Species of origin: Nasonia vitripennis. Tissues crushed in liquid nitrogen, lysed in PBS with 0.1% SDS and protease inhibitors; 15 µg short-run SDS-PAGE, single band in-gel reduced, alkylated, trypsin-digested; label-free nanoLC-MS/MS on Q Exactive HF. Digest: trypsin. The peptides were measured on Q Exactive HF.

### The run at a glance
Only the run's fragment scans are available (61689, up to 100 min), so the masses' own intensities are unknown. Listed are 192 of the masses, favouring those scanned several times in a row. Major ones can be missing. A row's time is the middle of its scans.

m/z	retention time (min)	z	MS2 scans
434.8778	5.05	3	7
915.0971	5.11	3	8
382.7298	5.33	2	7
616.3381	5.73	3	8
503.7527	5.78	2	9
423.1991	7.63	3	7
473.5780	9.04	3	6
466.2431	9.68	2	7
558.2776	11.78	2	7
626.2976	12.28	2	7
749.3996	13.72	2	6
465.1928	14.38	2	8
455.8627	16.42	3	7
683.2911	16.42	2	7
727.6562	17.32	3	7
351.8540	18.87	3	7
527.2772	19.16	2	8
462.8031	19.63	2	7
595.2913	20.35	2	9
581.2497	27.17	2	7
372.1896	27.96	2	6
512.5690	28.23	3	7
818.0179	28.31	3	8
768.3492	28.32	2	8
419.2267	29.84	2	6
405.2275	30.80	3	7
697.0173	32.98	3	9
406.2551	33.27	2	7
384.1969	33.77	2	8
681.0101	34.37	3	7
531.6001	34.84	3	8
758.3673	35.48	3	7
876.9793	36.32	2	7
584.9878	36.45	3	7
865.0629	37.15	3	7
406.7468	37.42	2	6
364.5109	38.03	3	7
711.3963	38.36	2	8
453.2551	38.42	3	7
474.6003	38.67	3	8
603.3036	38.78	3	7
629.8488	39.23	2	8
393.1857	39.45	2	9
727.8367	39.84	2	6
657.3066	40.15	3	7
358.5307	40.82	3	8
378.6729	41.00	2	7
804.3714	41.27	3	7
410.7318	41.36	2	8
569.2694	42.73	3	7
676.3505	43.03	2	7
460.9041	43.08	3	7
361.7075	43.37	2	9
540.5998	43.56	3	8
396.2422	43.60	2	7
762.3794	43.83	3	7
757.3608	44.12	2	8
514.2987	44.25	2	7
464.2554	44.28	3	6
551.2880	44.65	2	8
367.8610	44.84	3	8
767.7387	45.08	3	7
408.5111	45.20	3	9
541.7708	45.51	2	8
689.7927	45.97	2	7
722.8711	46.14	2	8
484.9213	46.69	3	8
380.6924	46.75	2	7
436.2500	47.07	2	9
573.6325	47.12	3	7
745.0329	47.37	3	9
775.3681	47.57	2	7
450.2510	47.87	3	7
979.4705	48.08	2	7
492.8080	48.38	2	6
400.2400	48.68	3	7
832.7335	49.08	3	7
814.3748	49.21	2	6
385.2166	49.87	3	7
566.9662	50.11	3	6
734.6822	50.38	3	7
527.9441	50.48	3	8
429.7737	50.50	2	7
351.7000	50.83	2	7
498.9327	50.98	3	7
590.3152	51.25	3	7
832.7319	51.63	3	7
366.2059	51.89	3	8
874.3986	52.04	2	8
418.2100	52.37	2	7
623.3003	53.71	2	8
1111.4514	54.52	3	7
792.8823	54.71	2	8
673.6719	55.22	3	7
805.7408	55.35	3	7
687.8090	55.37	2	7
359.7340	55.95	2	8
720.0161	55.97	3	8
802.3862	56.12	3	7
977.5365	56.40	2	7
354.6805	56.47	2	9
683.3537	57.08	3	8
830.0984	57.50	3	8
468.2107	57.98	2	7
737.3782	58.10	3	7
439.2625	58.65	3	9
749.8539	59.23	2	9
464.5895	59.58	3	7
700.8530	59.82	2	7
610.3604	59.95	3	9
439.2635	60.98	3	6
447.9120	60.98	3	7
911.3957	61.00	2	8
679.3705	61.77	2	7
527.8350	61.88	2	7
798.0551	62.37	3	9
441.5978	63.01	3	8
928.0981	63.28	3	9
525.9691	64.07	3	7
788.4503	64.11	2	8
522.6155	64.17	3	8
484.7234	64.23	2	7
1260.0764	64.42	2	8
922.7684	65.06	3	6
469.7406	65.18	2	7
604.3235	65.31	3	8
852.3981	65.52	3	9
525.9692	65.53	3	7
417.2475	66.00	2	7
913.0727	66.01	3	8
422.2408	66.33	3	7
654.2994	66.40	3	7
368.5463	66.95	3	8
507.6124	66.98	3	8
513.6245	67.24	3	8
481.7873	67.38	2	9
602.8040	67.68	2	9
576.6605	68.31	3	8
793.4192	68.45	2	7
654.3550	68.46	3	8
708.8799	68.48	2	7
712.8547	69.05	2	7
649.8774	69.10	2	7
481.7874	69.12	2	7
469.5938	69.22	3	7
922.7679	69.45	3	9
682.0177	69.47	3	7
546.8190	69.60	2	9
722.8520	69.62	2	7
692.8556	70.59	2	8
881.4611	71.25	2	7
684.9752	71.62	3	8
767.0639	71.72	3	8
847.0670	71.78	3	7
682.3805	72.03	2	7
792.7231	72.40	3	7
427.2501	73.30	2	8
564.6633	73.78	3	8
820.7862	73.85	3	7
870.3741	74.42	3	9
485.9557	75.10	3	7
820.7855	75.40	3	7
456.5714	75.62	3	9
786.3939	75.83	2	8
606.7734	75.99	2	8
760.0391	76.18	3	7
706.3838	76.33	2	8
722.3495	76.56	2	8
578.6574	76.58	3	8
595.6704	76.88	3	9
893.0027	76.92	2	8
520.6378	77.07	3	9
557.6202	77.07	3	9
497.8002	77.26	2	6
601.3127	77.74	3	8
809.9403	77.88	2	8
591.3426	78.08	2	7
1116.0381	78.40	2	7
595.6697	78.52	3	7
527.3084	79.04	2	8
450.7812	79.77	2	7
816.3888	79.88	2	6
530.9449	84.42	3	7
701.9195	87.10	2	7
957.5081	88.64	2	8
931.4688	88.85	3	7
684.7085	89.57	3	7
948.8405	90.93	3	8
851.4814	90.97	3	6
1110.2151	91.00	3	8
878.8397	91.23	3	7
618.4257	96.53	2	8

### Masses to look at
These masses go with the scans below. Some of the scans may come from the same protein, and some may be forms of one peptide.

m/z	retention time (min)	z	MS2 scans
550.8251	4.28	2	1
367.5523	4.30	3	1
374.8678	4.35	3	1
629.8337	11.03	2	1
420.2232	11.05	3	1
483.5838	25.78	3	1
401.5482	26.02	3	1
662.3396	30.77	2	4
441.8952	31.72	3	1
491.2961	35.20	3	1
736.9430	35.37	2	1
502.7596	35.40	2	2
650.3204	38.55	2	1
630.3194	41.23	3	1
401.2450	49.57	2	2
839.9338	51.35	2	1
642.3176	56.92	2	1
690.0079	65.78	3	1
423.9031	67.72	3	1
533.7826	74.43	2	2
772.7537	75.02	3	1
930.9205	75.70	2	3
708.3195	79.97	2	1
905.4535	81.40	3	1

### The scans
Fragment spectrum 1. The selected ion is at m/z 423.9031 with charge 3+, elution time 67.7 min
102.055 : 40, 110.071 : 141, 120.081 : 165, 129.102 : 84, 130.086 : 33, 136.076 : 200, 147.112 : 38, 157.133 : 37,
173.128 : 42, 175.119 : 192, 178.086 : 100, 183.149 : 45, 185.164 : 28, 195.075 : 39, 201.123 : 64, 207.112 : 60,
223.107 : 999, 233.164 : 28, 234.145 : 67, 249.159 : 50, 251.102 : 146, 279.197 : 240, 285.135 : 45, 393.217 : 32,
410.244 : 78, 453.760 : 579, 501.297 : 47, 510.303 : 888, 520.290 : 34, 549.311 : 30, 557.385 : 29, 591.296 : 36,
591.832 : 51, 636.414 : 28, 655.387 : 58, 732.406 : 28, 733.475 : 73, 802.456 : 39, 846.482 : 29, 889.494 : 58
Peak identities: y1 +R at 175.119 | y4 +ILR at 557.385 | y4^2 at 279.197 | y6^2 +FD at 410.244 | y7^2 +S at 453.760 | y8^2 +I at 510.303 | y9^2 +Y at 591.832 | b2 +SY at 251.102 | y5-17 at 655.387 | y6-17 at 802.456 | y7-17 at 889.494 | y8-18^2 at 501.297 | a2 at 223.107 | internal-IS-28 at 173.128 | internal-IS at 201.123 | imm(F) at 120.081 | imm(Y) at 136.076
Peptide matches:
#1 SYISFDILRR | 99%
From: Cysteine--tRNA ligase, cytoplasmic (100117013, A0A7M7G7S0)

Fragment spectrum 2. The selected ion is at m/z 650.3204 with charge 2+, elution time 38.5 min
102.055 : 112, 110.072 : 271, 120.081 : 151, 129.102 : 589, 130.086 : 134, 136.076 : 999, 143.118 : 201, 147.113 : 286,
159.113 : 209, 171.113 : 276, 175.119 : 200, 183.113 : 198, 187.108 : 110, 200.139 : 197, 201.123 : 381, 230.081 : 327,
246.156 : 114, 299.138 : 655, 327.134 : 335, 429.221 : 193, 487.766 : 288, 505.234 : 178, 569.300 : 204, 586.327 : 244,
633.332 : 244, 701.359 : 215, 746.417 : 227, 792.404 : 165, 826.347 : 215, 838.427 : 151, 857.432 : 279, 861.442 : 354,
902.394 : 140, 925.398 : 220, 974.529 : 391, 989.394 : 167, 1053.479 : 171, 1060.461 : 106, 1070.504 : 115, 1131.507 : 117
Peak identities: y1 +K at 147.113 | y7 at 838.427 | b2 +SV at 187.108 | y1-18 at 129.102 | y1-17 at 130.086 | a2 at 159.113 | imm(E) at 102.055 | imm(F) at 120.081
Peptide matches:
#1 SVM(+15.99)QTFENTVK | 90%
From: Cysteine--tRNA ligase, cytoplasmic (100117013, A0A7M7G7S0)

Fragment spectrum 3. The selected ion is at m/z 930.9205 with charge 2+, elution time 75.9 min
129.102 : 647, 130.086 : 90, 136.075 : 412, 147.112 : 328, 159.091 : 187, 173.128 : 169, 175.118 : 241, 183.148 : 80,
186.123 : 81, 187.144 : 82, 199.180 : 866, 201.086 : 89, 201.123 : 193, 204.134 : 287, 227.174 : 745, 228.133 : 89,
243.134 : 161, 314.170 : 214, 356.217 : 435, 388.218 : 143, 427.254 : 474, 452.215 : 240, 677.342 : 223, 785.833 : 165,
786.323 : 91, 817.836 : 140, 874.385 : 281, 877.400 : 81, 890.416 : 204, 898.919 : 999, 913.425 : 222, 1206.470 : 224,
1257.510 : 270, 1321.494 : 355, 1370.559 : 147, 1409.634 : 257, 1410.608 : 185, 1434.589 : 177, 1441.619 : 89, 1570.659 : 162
Peak identities: none
Peptide matches: unidentified

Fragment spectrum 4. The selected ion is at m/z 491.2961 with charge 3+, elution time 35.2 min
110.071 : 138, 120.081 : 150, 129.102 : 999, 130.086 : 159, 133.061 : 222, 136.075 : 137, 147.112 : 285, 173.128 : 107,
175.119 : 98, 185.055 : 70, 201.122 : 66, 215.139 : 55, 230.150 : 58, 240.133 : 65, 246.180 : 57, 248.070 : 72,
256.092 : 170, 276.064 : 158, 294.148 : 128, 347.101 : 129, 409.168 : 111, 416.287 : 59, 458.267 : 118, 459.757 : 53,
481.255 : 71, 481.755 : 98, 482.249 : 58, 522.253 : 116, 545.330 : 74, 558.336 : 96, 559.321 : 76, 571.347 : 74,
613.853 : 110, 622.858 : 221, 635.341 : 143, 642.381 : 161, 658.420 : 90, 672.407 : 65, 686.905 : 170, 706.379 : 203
Peak identities: y1 +K at 147.112 | y2 +V at 246.180 | y4 +VA at 416.287 | y5 +E at 545.330 | y6 +L at 658.420 | y10^2 at 558.336 | y11^2 +E at 622.858 | y12^2 +K at 686.905 | b11^2 at 613.853 | y1-18 at 129.102 | y1-17 at 130.086
Peptide matches:
#1 VKESIEKLEVAVK | 99%
From: Cysteine--tRNA ligase, cytoplasmic (100117013, A0A7M7G7S0)

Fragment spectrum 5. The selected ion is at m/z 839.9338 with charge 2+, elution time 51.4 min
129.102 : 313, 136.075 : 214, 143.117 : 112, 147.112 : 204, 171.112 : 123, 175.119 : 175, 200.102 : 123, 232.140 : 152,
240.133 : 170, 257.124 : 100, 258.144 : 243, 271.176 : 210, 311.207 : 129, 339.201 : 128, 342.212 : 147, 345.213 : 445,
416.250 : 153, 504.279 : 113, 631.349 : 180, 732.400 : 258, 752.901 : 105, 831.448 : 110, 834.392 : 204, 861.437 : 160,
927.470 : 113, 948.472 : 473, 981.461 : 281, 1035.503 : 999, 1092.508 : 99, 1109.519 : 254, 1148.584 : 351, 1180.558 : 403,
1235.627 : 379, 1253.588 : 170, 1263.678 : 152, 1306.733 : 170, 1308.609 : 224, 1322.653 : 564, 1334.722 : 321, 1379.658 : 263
Peak identities: y1 +R at 175.119 | y2 +G at 232.140 | y7 at 631.349 | y8 +T at 732.400 | y9 +E at 861.437 | y10 +S at 948.472 | y11 +S at 1035.503 | y12 +L at 1148.584 | y13 +S at 1235.627 | y14 +S at 1322.653 | b2 +LG at 171.112 | b3 +S at 258.144 | b3-18 at 240.133 | b4-18 at 339.201 | a2 at 143.117
Peptide matches:
#1 LGSVSSLSSETGGATLGR | 99%
From: Protein phosphatase 1 regulatory subunit 12B (A0A7M7T9H6)

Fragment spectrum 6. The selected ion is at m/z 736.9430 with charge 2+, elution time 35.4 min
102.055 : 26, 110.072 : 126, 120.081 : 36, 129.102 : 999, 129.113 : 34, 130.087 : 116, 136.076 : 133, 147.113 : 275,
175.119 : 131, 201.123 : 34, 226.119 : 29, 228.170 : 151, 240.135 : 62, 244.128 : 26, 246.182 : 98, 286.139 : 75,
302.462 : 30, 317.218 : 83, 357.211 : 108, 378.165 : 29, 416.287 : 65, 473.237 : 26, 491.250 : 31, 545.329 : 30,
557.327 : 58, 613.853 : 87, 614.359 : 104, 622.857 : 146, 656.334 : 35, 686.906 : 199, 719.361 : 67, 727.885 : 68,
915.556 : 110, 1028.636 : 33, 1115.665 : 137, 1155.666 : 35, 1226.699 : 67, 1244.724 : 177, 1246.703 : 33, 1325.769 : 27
Peak identities: y1 +K at 147.113 | y2 +V at 246.182 | y3 +A at 317.218 | y4 +V at 416.287 | y5 +E at 545.329 | y8 +EKL at 915.556 | y9 +I at 1028.636 | y10 +S at 1115.665 | y11^2 +E at 622.857 | y12^2 +K at 686.906 | b2 +VK at 228.170 | b3 +E at 357.211 | b5 +SI at 557.327 | b10 at 1155.666 | b11 +A at 1226.699 | b11^2 at 613.853 | b12 +V at 1325.769 | y1-18 at 129.102 | y1-17 at 130.087 | internal-SI at 201.123 | imm(E) at 102.055 | b11^2+i at 614.359
Peptide matches:
#1 VKESIEKLEVAVK selected as M+1 | 99%
From: Cysteine--tRNA ligase, cytoplasmic (100117013, A0A7M7G7S0)

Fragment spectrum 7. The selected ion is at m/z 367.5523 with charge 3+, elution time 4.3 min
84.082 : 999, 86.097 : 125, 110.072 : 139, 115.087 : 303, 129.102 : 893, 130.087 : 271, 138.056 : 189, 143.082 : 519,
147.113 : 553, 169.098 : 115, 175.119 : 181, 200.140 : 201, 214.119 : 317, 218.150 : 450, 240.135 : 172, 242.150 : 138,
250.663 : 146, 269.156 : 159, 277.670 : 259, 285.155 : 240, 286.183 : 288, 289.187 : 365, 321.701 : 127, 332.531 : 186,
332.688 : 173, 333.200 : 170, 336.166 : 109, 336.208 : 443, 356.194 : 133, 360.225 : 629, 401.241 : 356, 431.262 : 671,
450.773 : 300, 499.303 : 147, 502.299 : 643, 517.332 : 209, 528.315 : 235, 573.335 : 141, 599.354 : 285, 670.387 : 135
Peak identities: y1 +K at 147.113 | y2 +A at 218.150 | y3 +A at 289.187 | y4 +A at 360.225 | y5 +A at 431.262 | y6 +A at 502.299 | y7 +A at 573.335 | b2^2 +KK at 129.102 | b5 +AEA at 528.315 | b6 +A at 599.354 | b7 +A at 670.387 | y1-17 at 130.087 | y2-18 at 200.140 | internal-AA-28 at 115.087 | internal-AA at 143.082 | internal-AAA at 214.119 | internal-AAAA at 285.155 | imm(K-17) at 84.082
Peptide matches:
#1 KKAEAAAAAAAK | 99%
From: Cysteine--tRNA ligase, cytoplasmic (100117013, A0A7M7G7S0)

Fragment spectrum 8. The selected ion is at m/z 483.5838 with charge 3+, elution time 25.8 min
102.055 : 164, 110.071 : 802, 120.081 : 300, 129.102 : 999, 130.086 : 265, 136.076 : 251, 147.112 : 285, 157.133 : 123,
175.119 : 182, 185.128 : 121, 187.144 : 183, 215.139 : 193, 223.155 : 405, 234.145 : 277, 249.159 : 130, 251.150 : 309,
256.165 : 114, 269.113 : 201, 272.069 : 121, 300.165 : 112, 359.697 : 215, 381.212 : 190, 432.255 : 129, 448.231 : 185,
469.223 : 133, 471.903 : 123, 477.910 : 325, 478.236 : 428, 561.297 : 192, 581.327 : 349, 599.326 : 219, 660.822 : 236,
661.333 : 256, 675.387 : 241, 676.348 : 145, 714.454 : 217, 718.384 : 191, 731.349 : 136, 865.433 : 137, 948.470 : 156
Peak identities: y1 +K at 147.112 | y2 +S at 234.145 | y3 +F at 381.212 | y5 +SI at 581.327 | y6 +H at 718.384 | y6^2 at 359.697 | y8 +TE at 948.470 | y12^2 at 660.822 | b7 at 731.349 | y1-18 at 129.102 | y1-17 at 130.086 | b9-18^2 at 469.223 | p-17^3 at 477.910 | imm(E) at 102.055 | imm(H) at 110.071 | imm(F) at 120.081
Peptide matches:
#1 KGDTVTEHSIFSK | 99%
From: Cysteine--tRNA ligase, cytoplasmic (100117013, A0A7M7G7S0)

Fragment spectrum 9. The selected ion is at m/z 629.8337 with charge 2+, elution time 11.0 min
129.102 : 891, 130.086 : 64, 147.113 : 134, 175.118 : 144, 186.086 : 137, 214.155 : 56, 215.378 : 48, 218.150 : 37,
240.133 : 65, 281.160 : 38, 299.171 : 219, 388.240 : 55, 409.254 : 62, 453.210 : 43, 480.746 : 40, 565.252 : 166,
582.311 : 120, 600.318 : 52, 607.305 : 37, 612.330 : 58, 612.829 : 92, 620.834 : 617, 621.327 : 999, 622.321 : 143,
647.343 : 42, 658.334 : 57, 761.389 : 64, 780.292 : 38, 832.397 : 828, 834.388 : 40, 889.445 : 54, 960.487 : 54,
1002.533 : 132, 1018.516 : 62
Peak identities: y1 +K at 147.113 | y2 +A at 218.150 | y8 at 832.397 | y9 +K at 960.487 | y9^2 at 480.746 | b2 +QG at 186.086 | b3 +L at 299.171 | y1-18 at 129.102 | y1-17 at 130.086 | b3-18 at 281.160 | b4-18 at 409.254 | p-18^2 at 620.834 | p-17^2 at 621.327
Peptide matches:
#1 QGLKPGAC(+57.02)QTAK | 90%
From: Dipeptidase (100113490, A0A7M7QBC7)

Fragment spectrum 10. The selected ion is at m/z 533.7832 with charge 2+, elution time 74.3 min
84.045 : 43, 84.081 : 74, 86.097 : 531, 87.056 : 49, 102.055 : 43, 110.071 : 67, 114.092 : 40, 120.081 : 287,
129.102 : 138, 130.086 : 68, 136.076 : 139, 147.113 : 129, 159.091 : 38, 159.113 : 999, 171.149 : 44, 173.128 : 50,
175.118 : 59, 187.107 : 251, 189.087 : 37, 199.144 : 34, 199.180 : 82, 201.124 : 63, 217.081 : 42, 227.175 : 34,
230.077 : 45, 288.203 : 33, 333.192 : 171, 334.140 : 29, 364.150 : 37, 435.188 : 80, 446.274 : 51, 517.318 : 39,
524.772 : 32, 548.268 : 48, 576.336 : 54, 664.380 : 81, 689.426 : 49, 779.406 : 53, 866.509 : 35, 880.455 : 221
Peak identities: y1 +K at 147.113 | y2 +W at 333.192 | y3 +L at 446.274 | y4 +A at 517.318 | y5 +F at 664.380 | y6 +D at 779.406 | y7 +T at 880.455 | b2 +SV at 187.107 | y1-18 at 129.102 | y1-17 at 130.086 | a2 at 159.113 | p-18^2 at 524.772 | internal-VT-28 at 173.128 | internal-TD-28 at 189.087 | internal-VT at 201.124 | internal-TD at 217.081 | internal-DFA at 334.140 | internal-TDF at 364.150 | internal-TDFA at 435.188 | imm(K-17) at 84.081 | imm(L/I) at 86.097 | imm(F) at 120.081 | imm(W) at 159.091
Peptide matches:
#1 SVTDFALWK | 99%
From: Cysteine--tRNA ligase, cytoplasmic (100117013, A0A7M7G7S0)

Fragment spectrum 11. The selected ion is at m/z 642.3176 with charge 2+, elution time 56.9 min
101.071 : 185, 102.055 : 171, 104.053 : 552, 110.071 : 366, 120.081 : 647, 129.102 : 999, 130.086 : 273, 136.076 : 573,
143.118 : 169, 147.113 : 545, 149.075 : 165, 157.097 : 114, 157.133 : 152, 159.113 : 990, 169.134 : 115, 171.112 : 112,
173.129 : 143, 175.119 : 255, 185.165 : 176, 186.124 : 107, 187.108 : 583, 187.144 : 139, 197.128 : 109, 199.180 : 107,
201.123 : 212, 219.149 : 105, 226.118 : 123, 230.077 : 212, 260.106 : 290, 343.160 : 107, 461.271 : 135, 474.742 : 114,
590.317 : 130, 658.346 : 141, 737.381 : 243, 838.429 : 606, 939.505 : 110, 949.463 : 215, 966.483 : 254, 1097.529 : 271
Against scan 2, this peptide measures about 16.01 Da lighter. Shared peaks include scan 2's b2, y1 and y7.
Peak identities: y1 +K at 147.113 | y4 +NTV at 461.271 | y5 +E at 590.317 | y6 +F at 737.381 | y7 +T at 838.429 | y8 +Q at 966.483 | y9 +M at 1097.529 | b2 +SV at 187.108 | y1-18 at 129.102 | y1-17 at 130.086 | y8-17 at 949.463 | y8-18^2 at 474.742 | a2 at 159.113 | internal-TV-28 at 173.129 | internal-TV at 201.123 | internal-MQ at 260.106 | imm(Q) at 101.071 | imm(E) at 102.055 | imm(M) at 104.053 | imm(F) at 120.081
Peptide matches:
#1 SVMQTFENTVK | 99%
From: Cysteine--tRNA ligase, cytoplasmic (100117013, A0A7M7G7S0)

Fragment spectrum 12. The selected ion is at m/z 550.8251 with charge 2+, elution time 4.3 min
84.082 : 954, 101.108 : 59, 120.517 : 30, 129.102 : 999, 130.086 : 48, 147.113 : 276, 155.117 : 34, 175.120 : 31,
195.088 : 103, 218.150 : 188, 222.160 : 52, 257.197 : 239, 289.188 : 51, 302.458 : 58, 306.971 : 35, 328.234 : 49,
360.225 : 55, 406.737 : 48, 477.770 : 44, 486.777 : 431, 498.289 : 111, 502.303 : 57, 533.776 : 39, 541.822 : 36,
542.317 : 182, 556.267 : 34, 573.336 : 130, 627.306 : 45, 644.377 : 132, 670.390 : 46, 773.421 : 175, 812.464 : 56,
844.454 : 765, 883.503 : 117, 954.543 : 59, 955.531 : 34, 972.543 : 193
The same neutral mass as scan 7, at another charge and at about the same time. Shared peaks include that scan's b7, y1, y2, y3, y4, y6 and y7.
Peak identities: y1 +K at 147.113 | y2 +A at 218.150 | y3 +A at 289.188 | y4 +A at 360.225 | y6 +AA at 502.303 | y7 +A at 573.336 | y8 +A at 644.377 | y9 +E at 773.421 | y10 +A at 844.454 | y11 +K at 972.543 | y11^2 at 486.777 | b2 +KK at 257.197 | b3 +A at 328.234 | b7 at 670.390 | b9 +AA at 812.464 | b9^2 at 406.737 | b10 +A at 883.503 | b11 +A at 954.543 | b11^2 at 477.770 | y1-18 at 129.102 | y1-17 at 130.086 | y11-17 at 955.531 | a1 at 101.108 | p-18^2 at 541.822 | p-17^2 at 542.317 | imm(K-17) at 84.082
Peptide matches:
#1 KKAEAAAAAAAK | 99%
From: Cysteine--tRNA ligase, cytoplasmic (100117013, A0A7M7G7S0)

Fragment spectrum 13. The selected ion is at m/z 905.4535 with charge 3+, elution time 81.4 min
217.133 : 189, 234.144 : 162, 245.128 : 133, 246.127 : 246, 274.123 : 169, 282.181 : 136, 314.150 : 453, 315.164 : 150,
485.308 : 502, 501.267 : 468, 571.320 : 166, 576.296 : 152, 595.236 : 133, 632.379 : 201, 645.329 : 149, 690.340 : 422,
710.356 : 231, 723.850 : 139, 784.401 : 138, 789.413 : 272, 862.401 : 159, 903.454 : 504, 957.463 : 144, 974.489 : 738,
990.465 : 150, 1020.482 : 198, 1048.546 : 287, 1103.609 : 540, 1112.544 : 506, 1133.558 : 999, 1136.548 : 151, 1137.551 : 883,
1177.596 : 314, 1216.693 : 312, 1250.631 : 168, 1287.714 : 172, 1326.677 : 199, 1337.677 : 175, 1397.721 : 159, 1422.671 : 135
Peak identities: y2 +SK at 234.144 | y5 +NDL at 576.296 | y6 +N at 690.340 | y7 +V at 789.413 | y8 +N at 903.454 | y9 +A at 974.489 | y10 +Y at 1137.551 | y11 +L at 1250.631 | y12 +S at 1337.677 | b10 at 1020.482 | b11 +L at 1133.558 | y9-17 at 957.463 | b14-18^2 at 723.850 | internal-PF-28 at 217.133 | internal-PF at 245.128 | internal-APL at 282.181
Peptide matches:
#1 SAPLIDGHNDLPFSLYANVNNDLSK | 90%
From: Dipeptidase (100113490, A0A7M7QBC7)

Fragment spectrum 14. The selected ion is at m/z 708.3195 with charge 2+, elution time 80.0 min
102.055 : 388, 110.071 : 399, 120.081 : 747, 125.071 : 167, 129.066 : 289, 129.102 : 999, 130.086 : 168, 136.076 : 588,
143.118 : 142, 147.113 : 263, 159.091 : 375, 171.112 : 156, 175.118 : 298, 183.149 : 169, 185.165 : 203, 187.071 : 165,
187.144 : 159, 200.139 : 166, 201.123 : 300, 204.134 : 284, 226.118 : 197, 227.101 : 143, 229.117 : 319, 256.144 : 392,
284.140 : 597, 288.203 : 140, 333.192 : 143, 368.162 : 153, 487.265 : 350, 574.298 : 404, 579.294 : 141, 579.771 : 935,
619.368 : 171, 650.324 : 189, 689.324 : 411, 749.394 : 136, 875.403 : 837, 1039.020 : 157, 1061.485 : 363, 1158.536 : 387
Peak identities: y1 +K at 147.113 | y2 +G at 204.134 | y4 +PW at 487.265 | y5 +S at 574.298 | y6 +D at 689.324 | y7 +W at 875.403 | y8 +W at 1061.485 | y9 +P at 1158.536 | y9^2 at 579.771 | b2 +AG at 129.066 | y1-18 at 129.102 | y1-17 at 130.086 | imm(E) at 102.055 | imm(W) at 159.091
Peptide matches:
#1 AGEPWWDSPWGK | 99%
From: Cysteine--tRNA ligase, cytoplasmic (100117013, A0A7M7G7S0)

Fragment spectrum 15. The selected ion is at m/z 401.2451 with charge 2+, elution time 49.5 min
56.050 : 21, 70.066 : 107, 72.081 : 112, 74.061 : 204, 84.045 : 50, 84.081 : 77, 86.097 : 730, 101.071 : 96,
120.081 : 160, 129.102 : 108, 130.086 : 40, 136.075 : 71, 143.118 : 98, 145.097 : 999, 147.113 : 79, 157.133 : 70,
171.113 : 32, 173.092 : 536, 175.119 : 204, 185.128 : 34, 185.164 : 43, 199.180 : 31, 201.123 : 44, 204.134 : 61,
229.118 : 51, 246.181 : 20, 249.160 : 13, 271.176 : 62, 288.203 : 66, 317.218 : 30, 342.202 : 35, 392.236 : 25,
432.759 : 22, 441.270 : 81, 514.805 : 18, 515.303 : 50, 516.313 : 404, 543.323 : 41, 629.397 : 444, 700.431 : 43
Peak identities: y1 +R at 175.119 | y2 +I at 288.203 | y4 +DI at 516.313 | y5 +L at 629.397 | y6 +A at 700.431 | b2 +TA at 173.092 | y2-17 at 271.176 | a1 at 74.061 | a2 at 145.097 | p-18^2 at 392.236 | internal-AL-28 at 157.133 | internal-AL at 185.128 | internal-LD-28 at 201.123 | internal-LD at 229.118 | internal-LDI at 342.202 | imm(L/I) at 86.097
Peptide matches:
#1 TALDIIR | 99%
From: Cysteine--tRNA ligase, cytoplasmic (100117013, A0A7M7G7S0)

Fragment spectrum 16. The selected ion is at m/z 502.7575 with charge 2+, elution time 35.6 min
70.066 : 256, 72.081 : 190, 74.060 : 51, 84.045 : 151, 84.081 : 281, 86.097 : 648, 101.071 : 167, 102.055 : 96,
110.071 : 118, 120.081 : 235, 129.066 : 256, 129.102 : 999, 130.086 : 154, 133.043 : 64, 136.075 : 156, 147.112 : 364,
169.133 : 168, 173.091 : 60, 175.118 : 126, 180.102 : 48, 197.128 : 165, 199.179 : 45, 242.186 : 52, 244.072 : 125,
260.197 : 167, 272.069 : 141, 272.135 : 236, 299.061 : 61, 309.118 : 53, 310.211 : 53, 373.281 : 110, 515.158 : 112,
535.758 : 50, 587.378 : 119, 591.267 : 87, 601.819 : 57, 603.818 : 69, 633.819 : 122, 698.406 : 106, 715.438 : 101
Peak identities: y1 +K at 147.112 | y2 +L at 260.197 | y3 +L at 373.281 | y5 +DV at 587.378 | y6 +Q at 715.438 | y1-18 at 129.102 | y1-17 at 130.086 | y2-18 at 242.186 | y6-17 at 698.406 | b2-18 at 272.069 | b4-18 at 515.158 | a1 at 102.055 | imm(V) at 72.081 | imm(E-18) at 84.045 | imm(K-17) at 84.081 | imm(L/I) at 86.097 | imm(Q) at 101.071 | imm(C(cam)) at 133.043
Peptide matches:
#1 EC(+57.02)QDVLLK | 99%
From: Cysteine--tRNA ligase, cytoplasmic (100117013, A0A7M7G7S0)

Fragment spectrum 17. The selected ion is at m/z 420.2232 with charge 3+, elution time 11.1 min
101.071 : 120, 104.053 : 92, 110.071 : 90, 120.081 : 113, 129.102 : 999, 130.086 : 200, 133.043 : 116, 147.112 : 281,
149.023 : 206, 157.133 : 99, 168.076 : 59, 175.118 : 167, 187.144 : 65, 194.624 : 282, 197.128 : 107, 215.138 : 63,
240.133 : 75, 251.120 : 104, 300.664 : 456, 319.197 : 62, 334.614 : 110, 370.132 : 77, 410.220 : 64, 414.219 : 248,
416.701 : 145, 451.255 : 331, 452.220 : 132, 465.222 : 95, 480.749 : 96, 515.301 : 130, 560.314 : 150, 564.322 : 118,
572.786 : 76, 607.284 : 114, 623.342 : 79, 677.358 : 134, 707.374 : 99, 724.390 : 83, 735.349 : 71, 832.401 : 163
The same neutral mass as scan 9, in a different charge state and at about the same time. Shared peaks include scan 9's y1, y8 and y9^2.
Peak identities: y1 +K at 147.112 | y3 +TA at 319.197 | y5 +C(+57.02)Q at 607.284 | y7 +GA at 735.349 | y8 +P at 832.401 | y8^2 at 416.701 | y9^2 +K at 480.749 | y1-18 at 129.102 | y1-17 at 130.086 | b2-18 at 168.076 | a1 at 101.071 | p-18^3 at 414.219 | imm(C(cam)) at 133.043
Peptide matches:
#1 QGLKPGAC(+57.02)QTAK | 99%
From: Dipeptidase (100113490, A0A7M7QBC7)

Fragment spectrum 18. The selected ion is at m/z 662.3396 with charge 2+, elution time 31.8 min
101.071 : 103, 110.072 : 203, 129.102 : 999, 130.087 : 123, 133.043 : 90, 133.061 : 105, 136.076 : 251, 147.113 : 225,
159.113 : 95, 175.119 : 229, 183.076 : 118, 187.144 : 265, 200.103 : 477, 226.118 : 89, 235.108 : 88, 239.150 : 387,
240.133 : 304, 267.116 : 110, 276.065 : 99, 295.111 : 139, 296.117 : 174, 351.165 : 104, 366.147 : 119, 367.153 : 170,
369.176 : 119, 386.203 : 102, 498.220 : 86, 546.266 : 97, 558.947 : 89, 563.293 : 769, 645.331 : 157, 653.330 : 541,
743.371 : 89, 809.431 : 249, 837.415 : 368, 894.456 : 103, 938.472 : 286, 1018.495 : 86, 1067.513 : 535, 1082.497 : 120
Peak identities: y1 +R at 175.119 | y4 +PQY at 563.293 | y6 +FV at 809.431 | y7 +E at 938.472 | y8 +E at 1067.513 | b3 +QKE at 386.203 | y4-17 at 546.266 | y5-17 at 645.331 | b2-18 at 239.150 | b2-17 at 240.133 | b3-17 at 369.176 | b4-17 at 498.220 | b6-18 at 743.371 | a1 at 101.071 | p-18^2 at 653.330 | internal-PQ at 226.118 | imm(Y) at 136.076
Peptide matches:
#1 QKEEFVPQYR | 99%
From: Cysteine--tRNA ligase, cytoplasmic (100117013, A0A7M7G7S0)

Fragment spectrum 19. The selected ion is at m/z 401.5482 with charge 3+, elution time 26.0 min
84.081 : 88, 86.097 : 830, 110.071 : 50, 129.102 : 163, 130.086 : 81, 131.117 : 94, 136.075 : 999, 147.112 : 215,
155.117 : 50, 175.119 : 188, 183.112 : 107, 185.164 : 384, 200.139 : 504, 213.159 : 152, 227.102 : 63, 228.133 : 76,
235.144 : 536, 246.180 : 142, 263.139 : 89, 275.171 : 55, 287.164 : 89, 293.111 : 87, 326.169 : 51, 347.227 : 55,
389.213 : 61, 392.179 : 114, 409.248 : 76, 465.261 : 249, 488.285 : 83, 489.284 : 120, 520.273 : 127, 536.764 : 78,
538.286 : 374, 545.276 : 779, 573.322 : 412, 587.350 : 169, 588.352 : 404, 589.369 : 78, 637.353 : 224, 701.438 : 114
Peak identities: y1 +R at 175.119 | y7^2 at 465.261 | y8^2 +C(+57.02) at 545.276 | y8-17^2 at 536.764 | imm(L/I) at 86.097
Peptide matches:
#1 LC(+57.02)NREELLR | 90%
From: Cysteine--tRNA ligase, cytoplasmic (100117013, A0A7M7G7S0)
Likely also present: VLVVNAGK, 2+, precursor 400.26. Ions: y1 at 147.112 | b2 at 213.159 | y3 at 275.171 | y4 at 389.213 | y5 at 488.285 | y6 at 587.350

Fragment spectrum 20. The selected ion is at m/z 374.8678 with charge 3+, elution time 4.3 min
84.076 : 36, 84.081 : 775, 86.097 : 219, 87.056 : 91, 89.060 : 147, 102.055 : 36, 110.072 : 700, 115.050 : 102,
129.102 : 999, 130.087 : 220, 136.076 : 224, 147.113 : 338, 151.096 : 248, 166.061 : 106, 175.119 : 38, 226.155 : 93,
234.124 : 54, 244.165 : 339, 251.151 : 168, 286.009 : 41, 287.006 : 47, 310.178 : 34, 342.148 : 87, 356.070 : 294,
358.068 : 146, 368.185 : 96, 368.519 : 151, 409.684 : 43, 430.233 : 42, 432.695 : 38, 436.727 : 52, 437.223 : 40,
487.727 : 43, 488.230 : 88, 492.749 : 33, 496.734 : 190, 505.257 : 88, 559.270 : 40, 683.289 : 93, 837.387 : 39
Peak identities: y1 +K at 147.113 | y2 +P at 244.165 | y4 +GE at 430.233 | y5 +E at 559.270 | y8^2 +ANK at 436.727 | y9^2 +H at 505.257 | b2 +LH at 251.151 | y1-18 at 129.102 | y1-17 at 130.087 | y2-18 at 226.155 | imm(K-17) at 84.081 | imm(L/I) at 86.097 | imm(N) at 87.056 | imm(E) at 102.055 | imm(H) at 110.072
Peptide matches:
#1 LHANKEGEPK | 99%
From: Dipeptidase (100113490, A0A7M7QBC7)

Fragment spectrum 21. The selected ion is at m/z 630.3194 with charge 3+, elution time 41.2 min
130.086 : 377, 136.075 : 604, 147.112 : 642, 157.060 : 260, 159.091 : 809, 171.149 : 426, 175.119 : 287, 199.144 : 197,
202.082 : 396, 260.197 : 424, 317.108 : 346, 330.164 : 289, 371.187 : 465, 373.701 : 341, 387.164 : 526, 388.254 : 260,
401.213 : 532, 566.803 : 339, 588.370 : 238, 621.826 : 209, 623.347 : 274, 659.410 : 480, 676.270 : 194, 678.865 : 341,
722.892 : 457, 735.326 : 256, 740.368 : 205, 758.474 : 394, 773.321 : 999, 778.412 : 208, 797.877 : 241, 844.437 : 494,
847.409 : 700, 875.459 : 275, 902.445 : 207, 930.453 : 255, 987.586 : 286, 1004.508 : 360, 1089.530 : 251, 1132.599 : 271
Peak identities: y1 +K at 147.112 | y2 +L at 260.197 | y7 at 875.459 | y8 +E at 1004.508 | y9 +K at 1132.599 | y9^2 at 566.803 | y10^2 +I at 623.347 | y12^2 +AQ at 722.892 | y14^2 +N(+0.98)Q at 844.437 | b2 +SN at 202.082 | b3 +N(+0.98) at 317.108 | y1-17 at 130.086 | y11-17^2 at 678.865 | y13-17^2 at 778.412
Peptide matches:
#1 SNN(+0.98)QAQIKEC(+57.02)QDVLLK | 90%
From: Cysteine--tRNA ligase, cytoplasmic (100117013, A0A7M7G7S0)

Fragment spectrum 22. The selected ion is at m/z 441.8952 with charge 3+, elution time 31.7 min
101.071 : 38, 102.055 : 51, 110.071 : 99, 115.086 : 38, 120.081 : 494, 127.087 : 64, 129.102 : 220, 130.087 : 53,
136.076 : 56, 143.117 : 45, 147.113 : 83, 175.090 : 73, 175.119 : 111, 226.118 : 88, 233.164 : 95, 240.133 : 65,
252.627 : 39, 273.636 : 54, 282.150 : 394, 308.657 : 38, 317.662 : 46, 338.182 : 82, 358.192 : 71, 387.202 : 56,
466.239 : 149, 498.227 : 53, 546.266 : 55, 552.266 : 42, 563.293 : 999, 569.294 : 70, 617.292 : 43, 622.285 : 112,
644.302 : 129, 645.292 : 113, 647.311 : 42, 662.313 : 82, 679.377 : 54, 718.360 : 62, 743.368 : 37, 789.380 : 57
Peak identities: y1 +R at 175.119 | y2 +Y at 338.182 | y3 +Q at 466.239 | y4 +P at 563.293 | y4^2 at 282.150 | b5 at 662.313 | y4-17 at 546.266 | y4-17^2 at 273.636 | b2-17 at 240.133 | b2-18^2 at 120.081 | b5-18 at 644.302 | b5-17 at 645.292 | b6-18 at 743.368 | a1 at 101.071 | internal-PQ at 226.118 | imm(E) at 102.055 | imm(Y) at 136.076
Peptide matches:
#1 QKEEFVPQYR | 99%
From: Cysteine--tRNA ligase, cytoplasmic (100117013, A0A7M7G7S0)

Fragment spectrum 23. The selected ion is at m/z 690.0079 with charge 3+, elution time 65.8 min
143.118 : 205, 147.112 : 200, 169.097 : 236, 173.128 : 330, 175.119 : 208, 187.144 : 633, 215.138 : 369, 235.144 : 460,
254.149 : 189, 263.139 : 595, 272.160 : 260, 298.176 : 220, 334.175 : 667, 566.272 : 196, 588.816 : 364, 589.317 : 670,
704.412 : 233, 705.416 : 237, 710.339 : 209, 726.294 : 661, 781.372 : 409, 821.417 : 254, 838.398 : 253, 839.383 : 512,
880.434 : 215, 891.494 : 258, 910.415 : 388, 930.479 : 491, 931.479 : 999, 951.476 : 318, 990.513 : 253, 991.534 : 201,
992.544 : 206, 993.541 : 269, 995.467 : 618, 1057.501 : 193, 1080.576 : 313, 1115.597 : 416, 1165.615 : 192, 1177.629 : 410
Peak identities: y1 +R at 175.119 | y4 +NNY at 566.272 | y5 +C(+57.02) at 726.294 | y6 +L at 839.383 | y7 +A at 910.415 | y8 +F at 1057.501 | b2 +AP at 169.097
Peptide matches:
#1 APIIFSHSSAFALC(+57.02)NNYR | 90%
From: Dipeptidase (100113490, A0A7M7QBC7)

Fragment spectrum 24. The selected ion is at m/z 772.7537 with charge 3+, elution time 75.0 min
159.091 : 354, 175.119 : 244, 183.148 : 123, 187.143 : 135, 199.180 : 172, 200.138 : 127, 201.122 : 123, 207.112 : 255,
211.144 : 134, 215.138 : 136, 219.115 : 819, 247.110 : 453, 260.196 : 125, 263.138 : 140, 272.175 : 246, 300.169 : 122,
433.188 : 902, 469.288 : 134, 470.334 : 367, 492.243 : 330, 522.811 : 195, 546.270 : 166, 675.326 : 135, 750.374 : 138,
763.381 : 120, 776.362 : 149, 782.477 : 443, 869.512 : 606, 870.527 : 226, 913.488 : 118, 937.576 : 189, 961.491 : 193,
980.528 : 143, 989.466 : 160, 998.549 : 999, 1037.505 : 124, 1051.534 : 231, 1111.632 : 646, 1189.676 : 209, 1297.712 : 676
Peak identities: y2 +LK at 260.196 | y3^2 +L at 187.143 | y4 +P at 470.334 | y8 at 937.576 | y8^2 at 469.288 | y17^2 at 980.528
Peptide matches:
#1 KIDFKDTTPAFDPQLEPLLK | 90%
From: ribonucleoside-diphosphate reductase (100114323, A0A7M7G7G5)

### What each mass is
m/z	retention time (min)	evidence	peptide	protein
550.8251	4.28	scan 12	KKAEAAAAAAAK	Cysteine--tRNA ligase, cytoplasmic (A0A7M7G7S0)
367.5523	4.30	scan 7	KKAEAAAAAAAK	Cysteine--tRNA ligase, cytoplasmic (A0A7M7G7S0)
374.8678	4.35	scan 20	LHANKEGEPK	Dipeptidase (A0A7M7QBC7)
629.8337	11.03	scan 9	QGLKPGAC(+57.02)QTAK	Dipeptidase (A0A7M7QBC7)
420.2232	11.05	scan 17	QGLKPGAC(+57.02)QTAK	Dipeptidase (A0A7M7QBC7)
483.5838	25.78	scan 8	KGDTVTEHSIFSK	Cysteine--tRNA ligase, cytoplasmic (A0A7M7G7S0)
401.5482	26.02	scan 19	LC(+57.02)NREELLR	Cysteine--tRNA ligase, cytoplasmic (A0A7M7G7S0)
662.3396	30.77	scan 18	QKEEFVPQYR	Cysteine--tRNA ligase, cytoplasmic (A0A7M7G7S0)
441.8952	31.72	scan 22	QKEEFVPQYR	Cysteine--tRNA ligase, cytoplasmic (A0A7M7G7S0)
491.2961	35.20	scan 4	VKESIEKLEVAVK	Cysteine--tRNA ligase, cytoplasmic (A0A7M7G7S0)
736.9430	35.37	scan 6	VKESIEKLEVAVK selected as M+1	Cysteine--tRNA ligase, cytoplasmic (A0A7M7G7S0)
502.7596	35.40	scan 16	EC(+57.02)QDVLLK	Cysteine--tRNA ligase, cytoplasmic (A0A7M7G7S0)
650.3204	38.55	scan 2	SVM(+15.99)QTFENTVK	Cysteine--tRNA ligase, cytoplasmic (A0A7M7G7S0)
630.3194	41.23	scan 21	SNN(+0.98)QAQIKEC(+57.02)QDVLLK	Cysteine--tRNA ligase, cytoplasmic (A0A7M7G7S0)
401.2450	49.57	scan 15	TALDIIR	Cysteine--tRNA ligase, cytoplasmic (A0A7M7G7S0)
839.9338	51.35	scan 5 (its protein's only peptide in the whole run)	LGSVSSLSSETGGATLGR	Protein phosphatase 1 regulatory subunit 12B (A0A7M7T9H6) (rests on one peptide)
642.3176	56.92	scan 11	SVMQTFENTVK	Cysteine--tRNA ligase, cytoplasmic (A0A7M7G7S0)
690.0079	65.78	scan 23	APIIFSHSSAFALC(+57.02)NNYR	Dipeptidase (A0A7M7QBC7)
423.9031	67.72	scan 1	SYISFDILRR	Cysteine--tRNA ligase, cytoplasmic (A0A7M7G7S0)
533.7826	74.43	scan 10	SVTDFALWK	Cysteine--tRNA ligase, cytoplasmic (A0A7M7G7S0)
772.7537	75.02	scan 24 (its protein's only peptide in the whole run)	KIDFKDTTPAFDPQLEPLLK	ribonucleoside-diphosphate reductase (A0A7M7G7G5) (rests on one peptide)
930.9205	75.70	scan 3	unknown	-
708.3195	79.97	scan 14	AGEPWWDSPWGK	Cysteine--tRNA ligase, cytoplasmic (A0A7M7G7S0)
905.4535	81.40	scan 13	SAPLIDGHNDLPFSLYANVNNDLSK	Dipeptidase (A0A7M7QBC7)

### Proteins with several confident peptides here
- Scans 1, 2, 4, 6, 7, 8, 10, 11, 12, 14, 15, 16, 18, 19, 21 and 22: 12 peptides of Cysteine--tRNA ligase, cytoplasmic (100117013, A0A7M7G7S0). These scans cover residues 29-38, 61-70, 122-132, 150-178, 192-204, 306-314, 318-329, 506-512, 630-638 and 657-668 of its 735 residues.
- Scans 9, 13, 17, 20 and 23: 4 peptides of Dipeptidase (100113490, A0A7M7QBC7). These scans cover residues 45-69, 251-268, 352-361 and 411-422 of its 431 residues.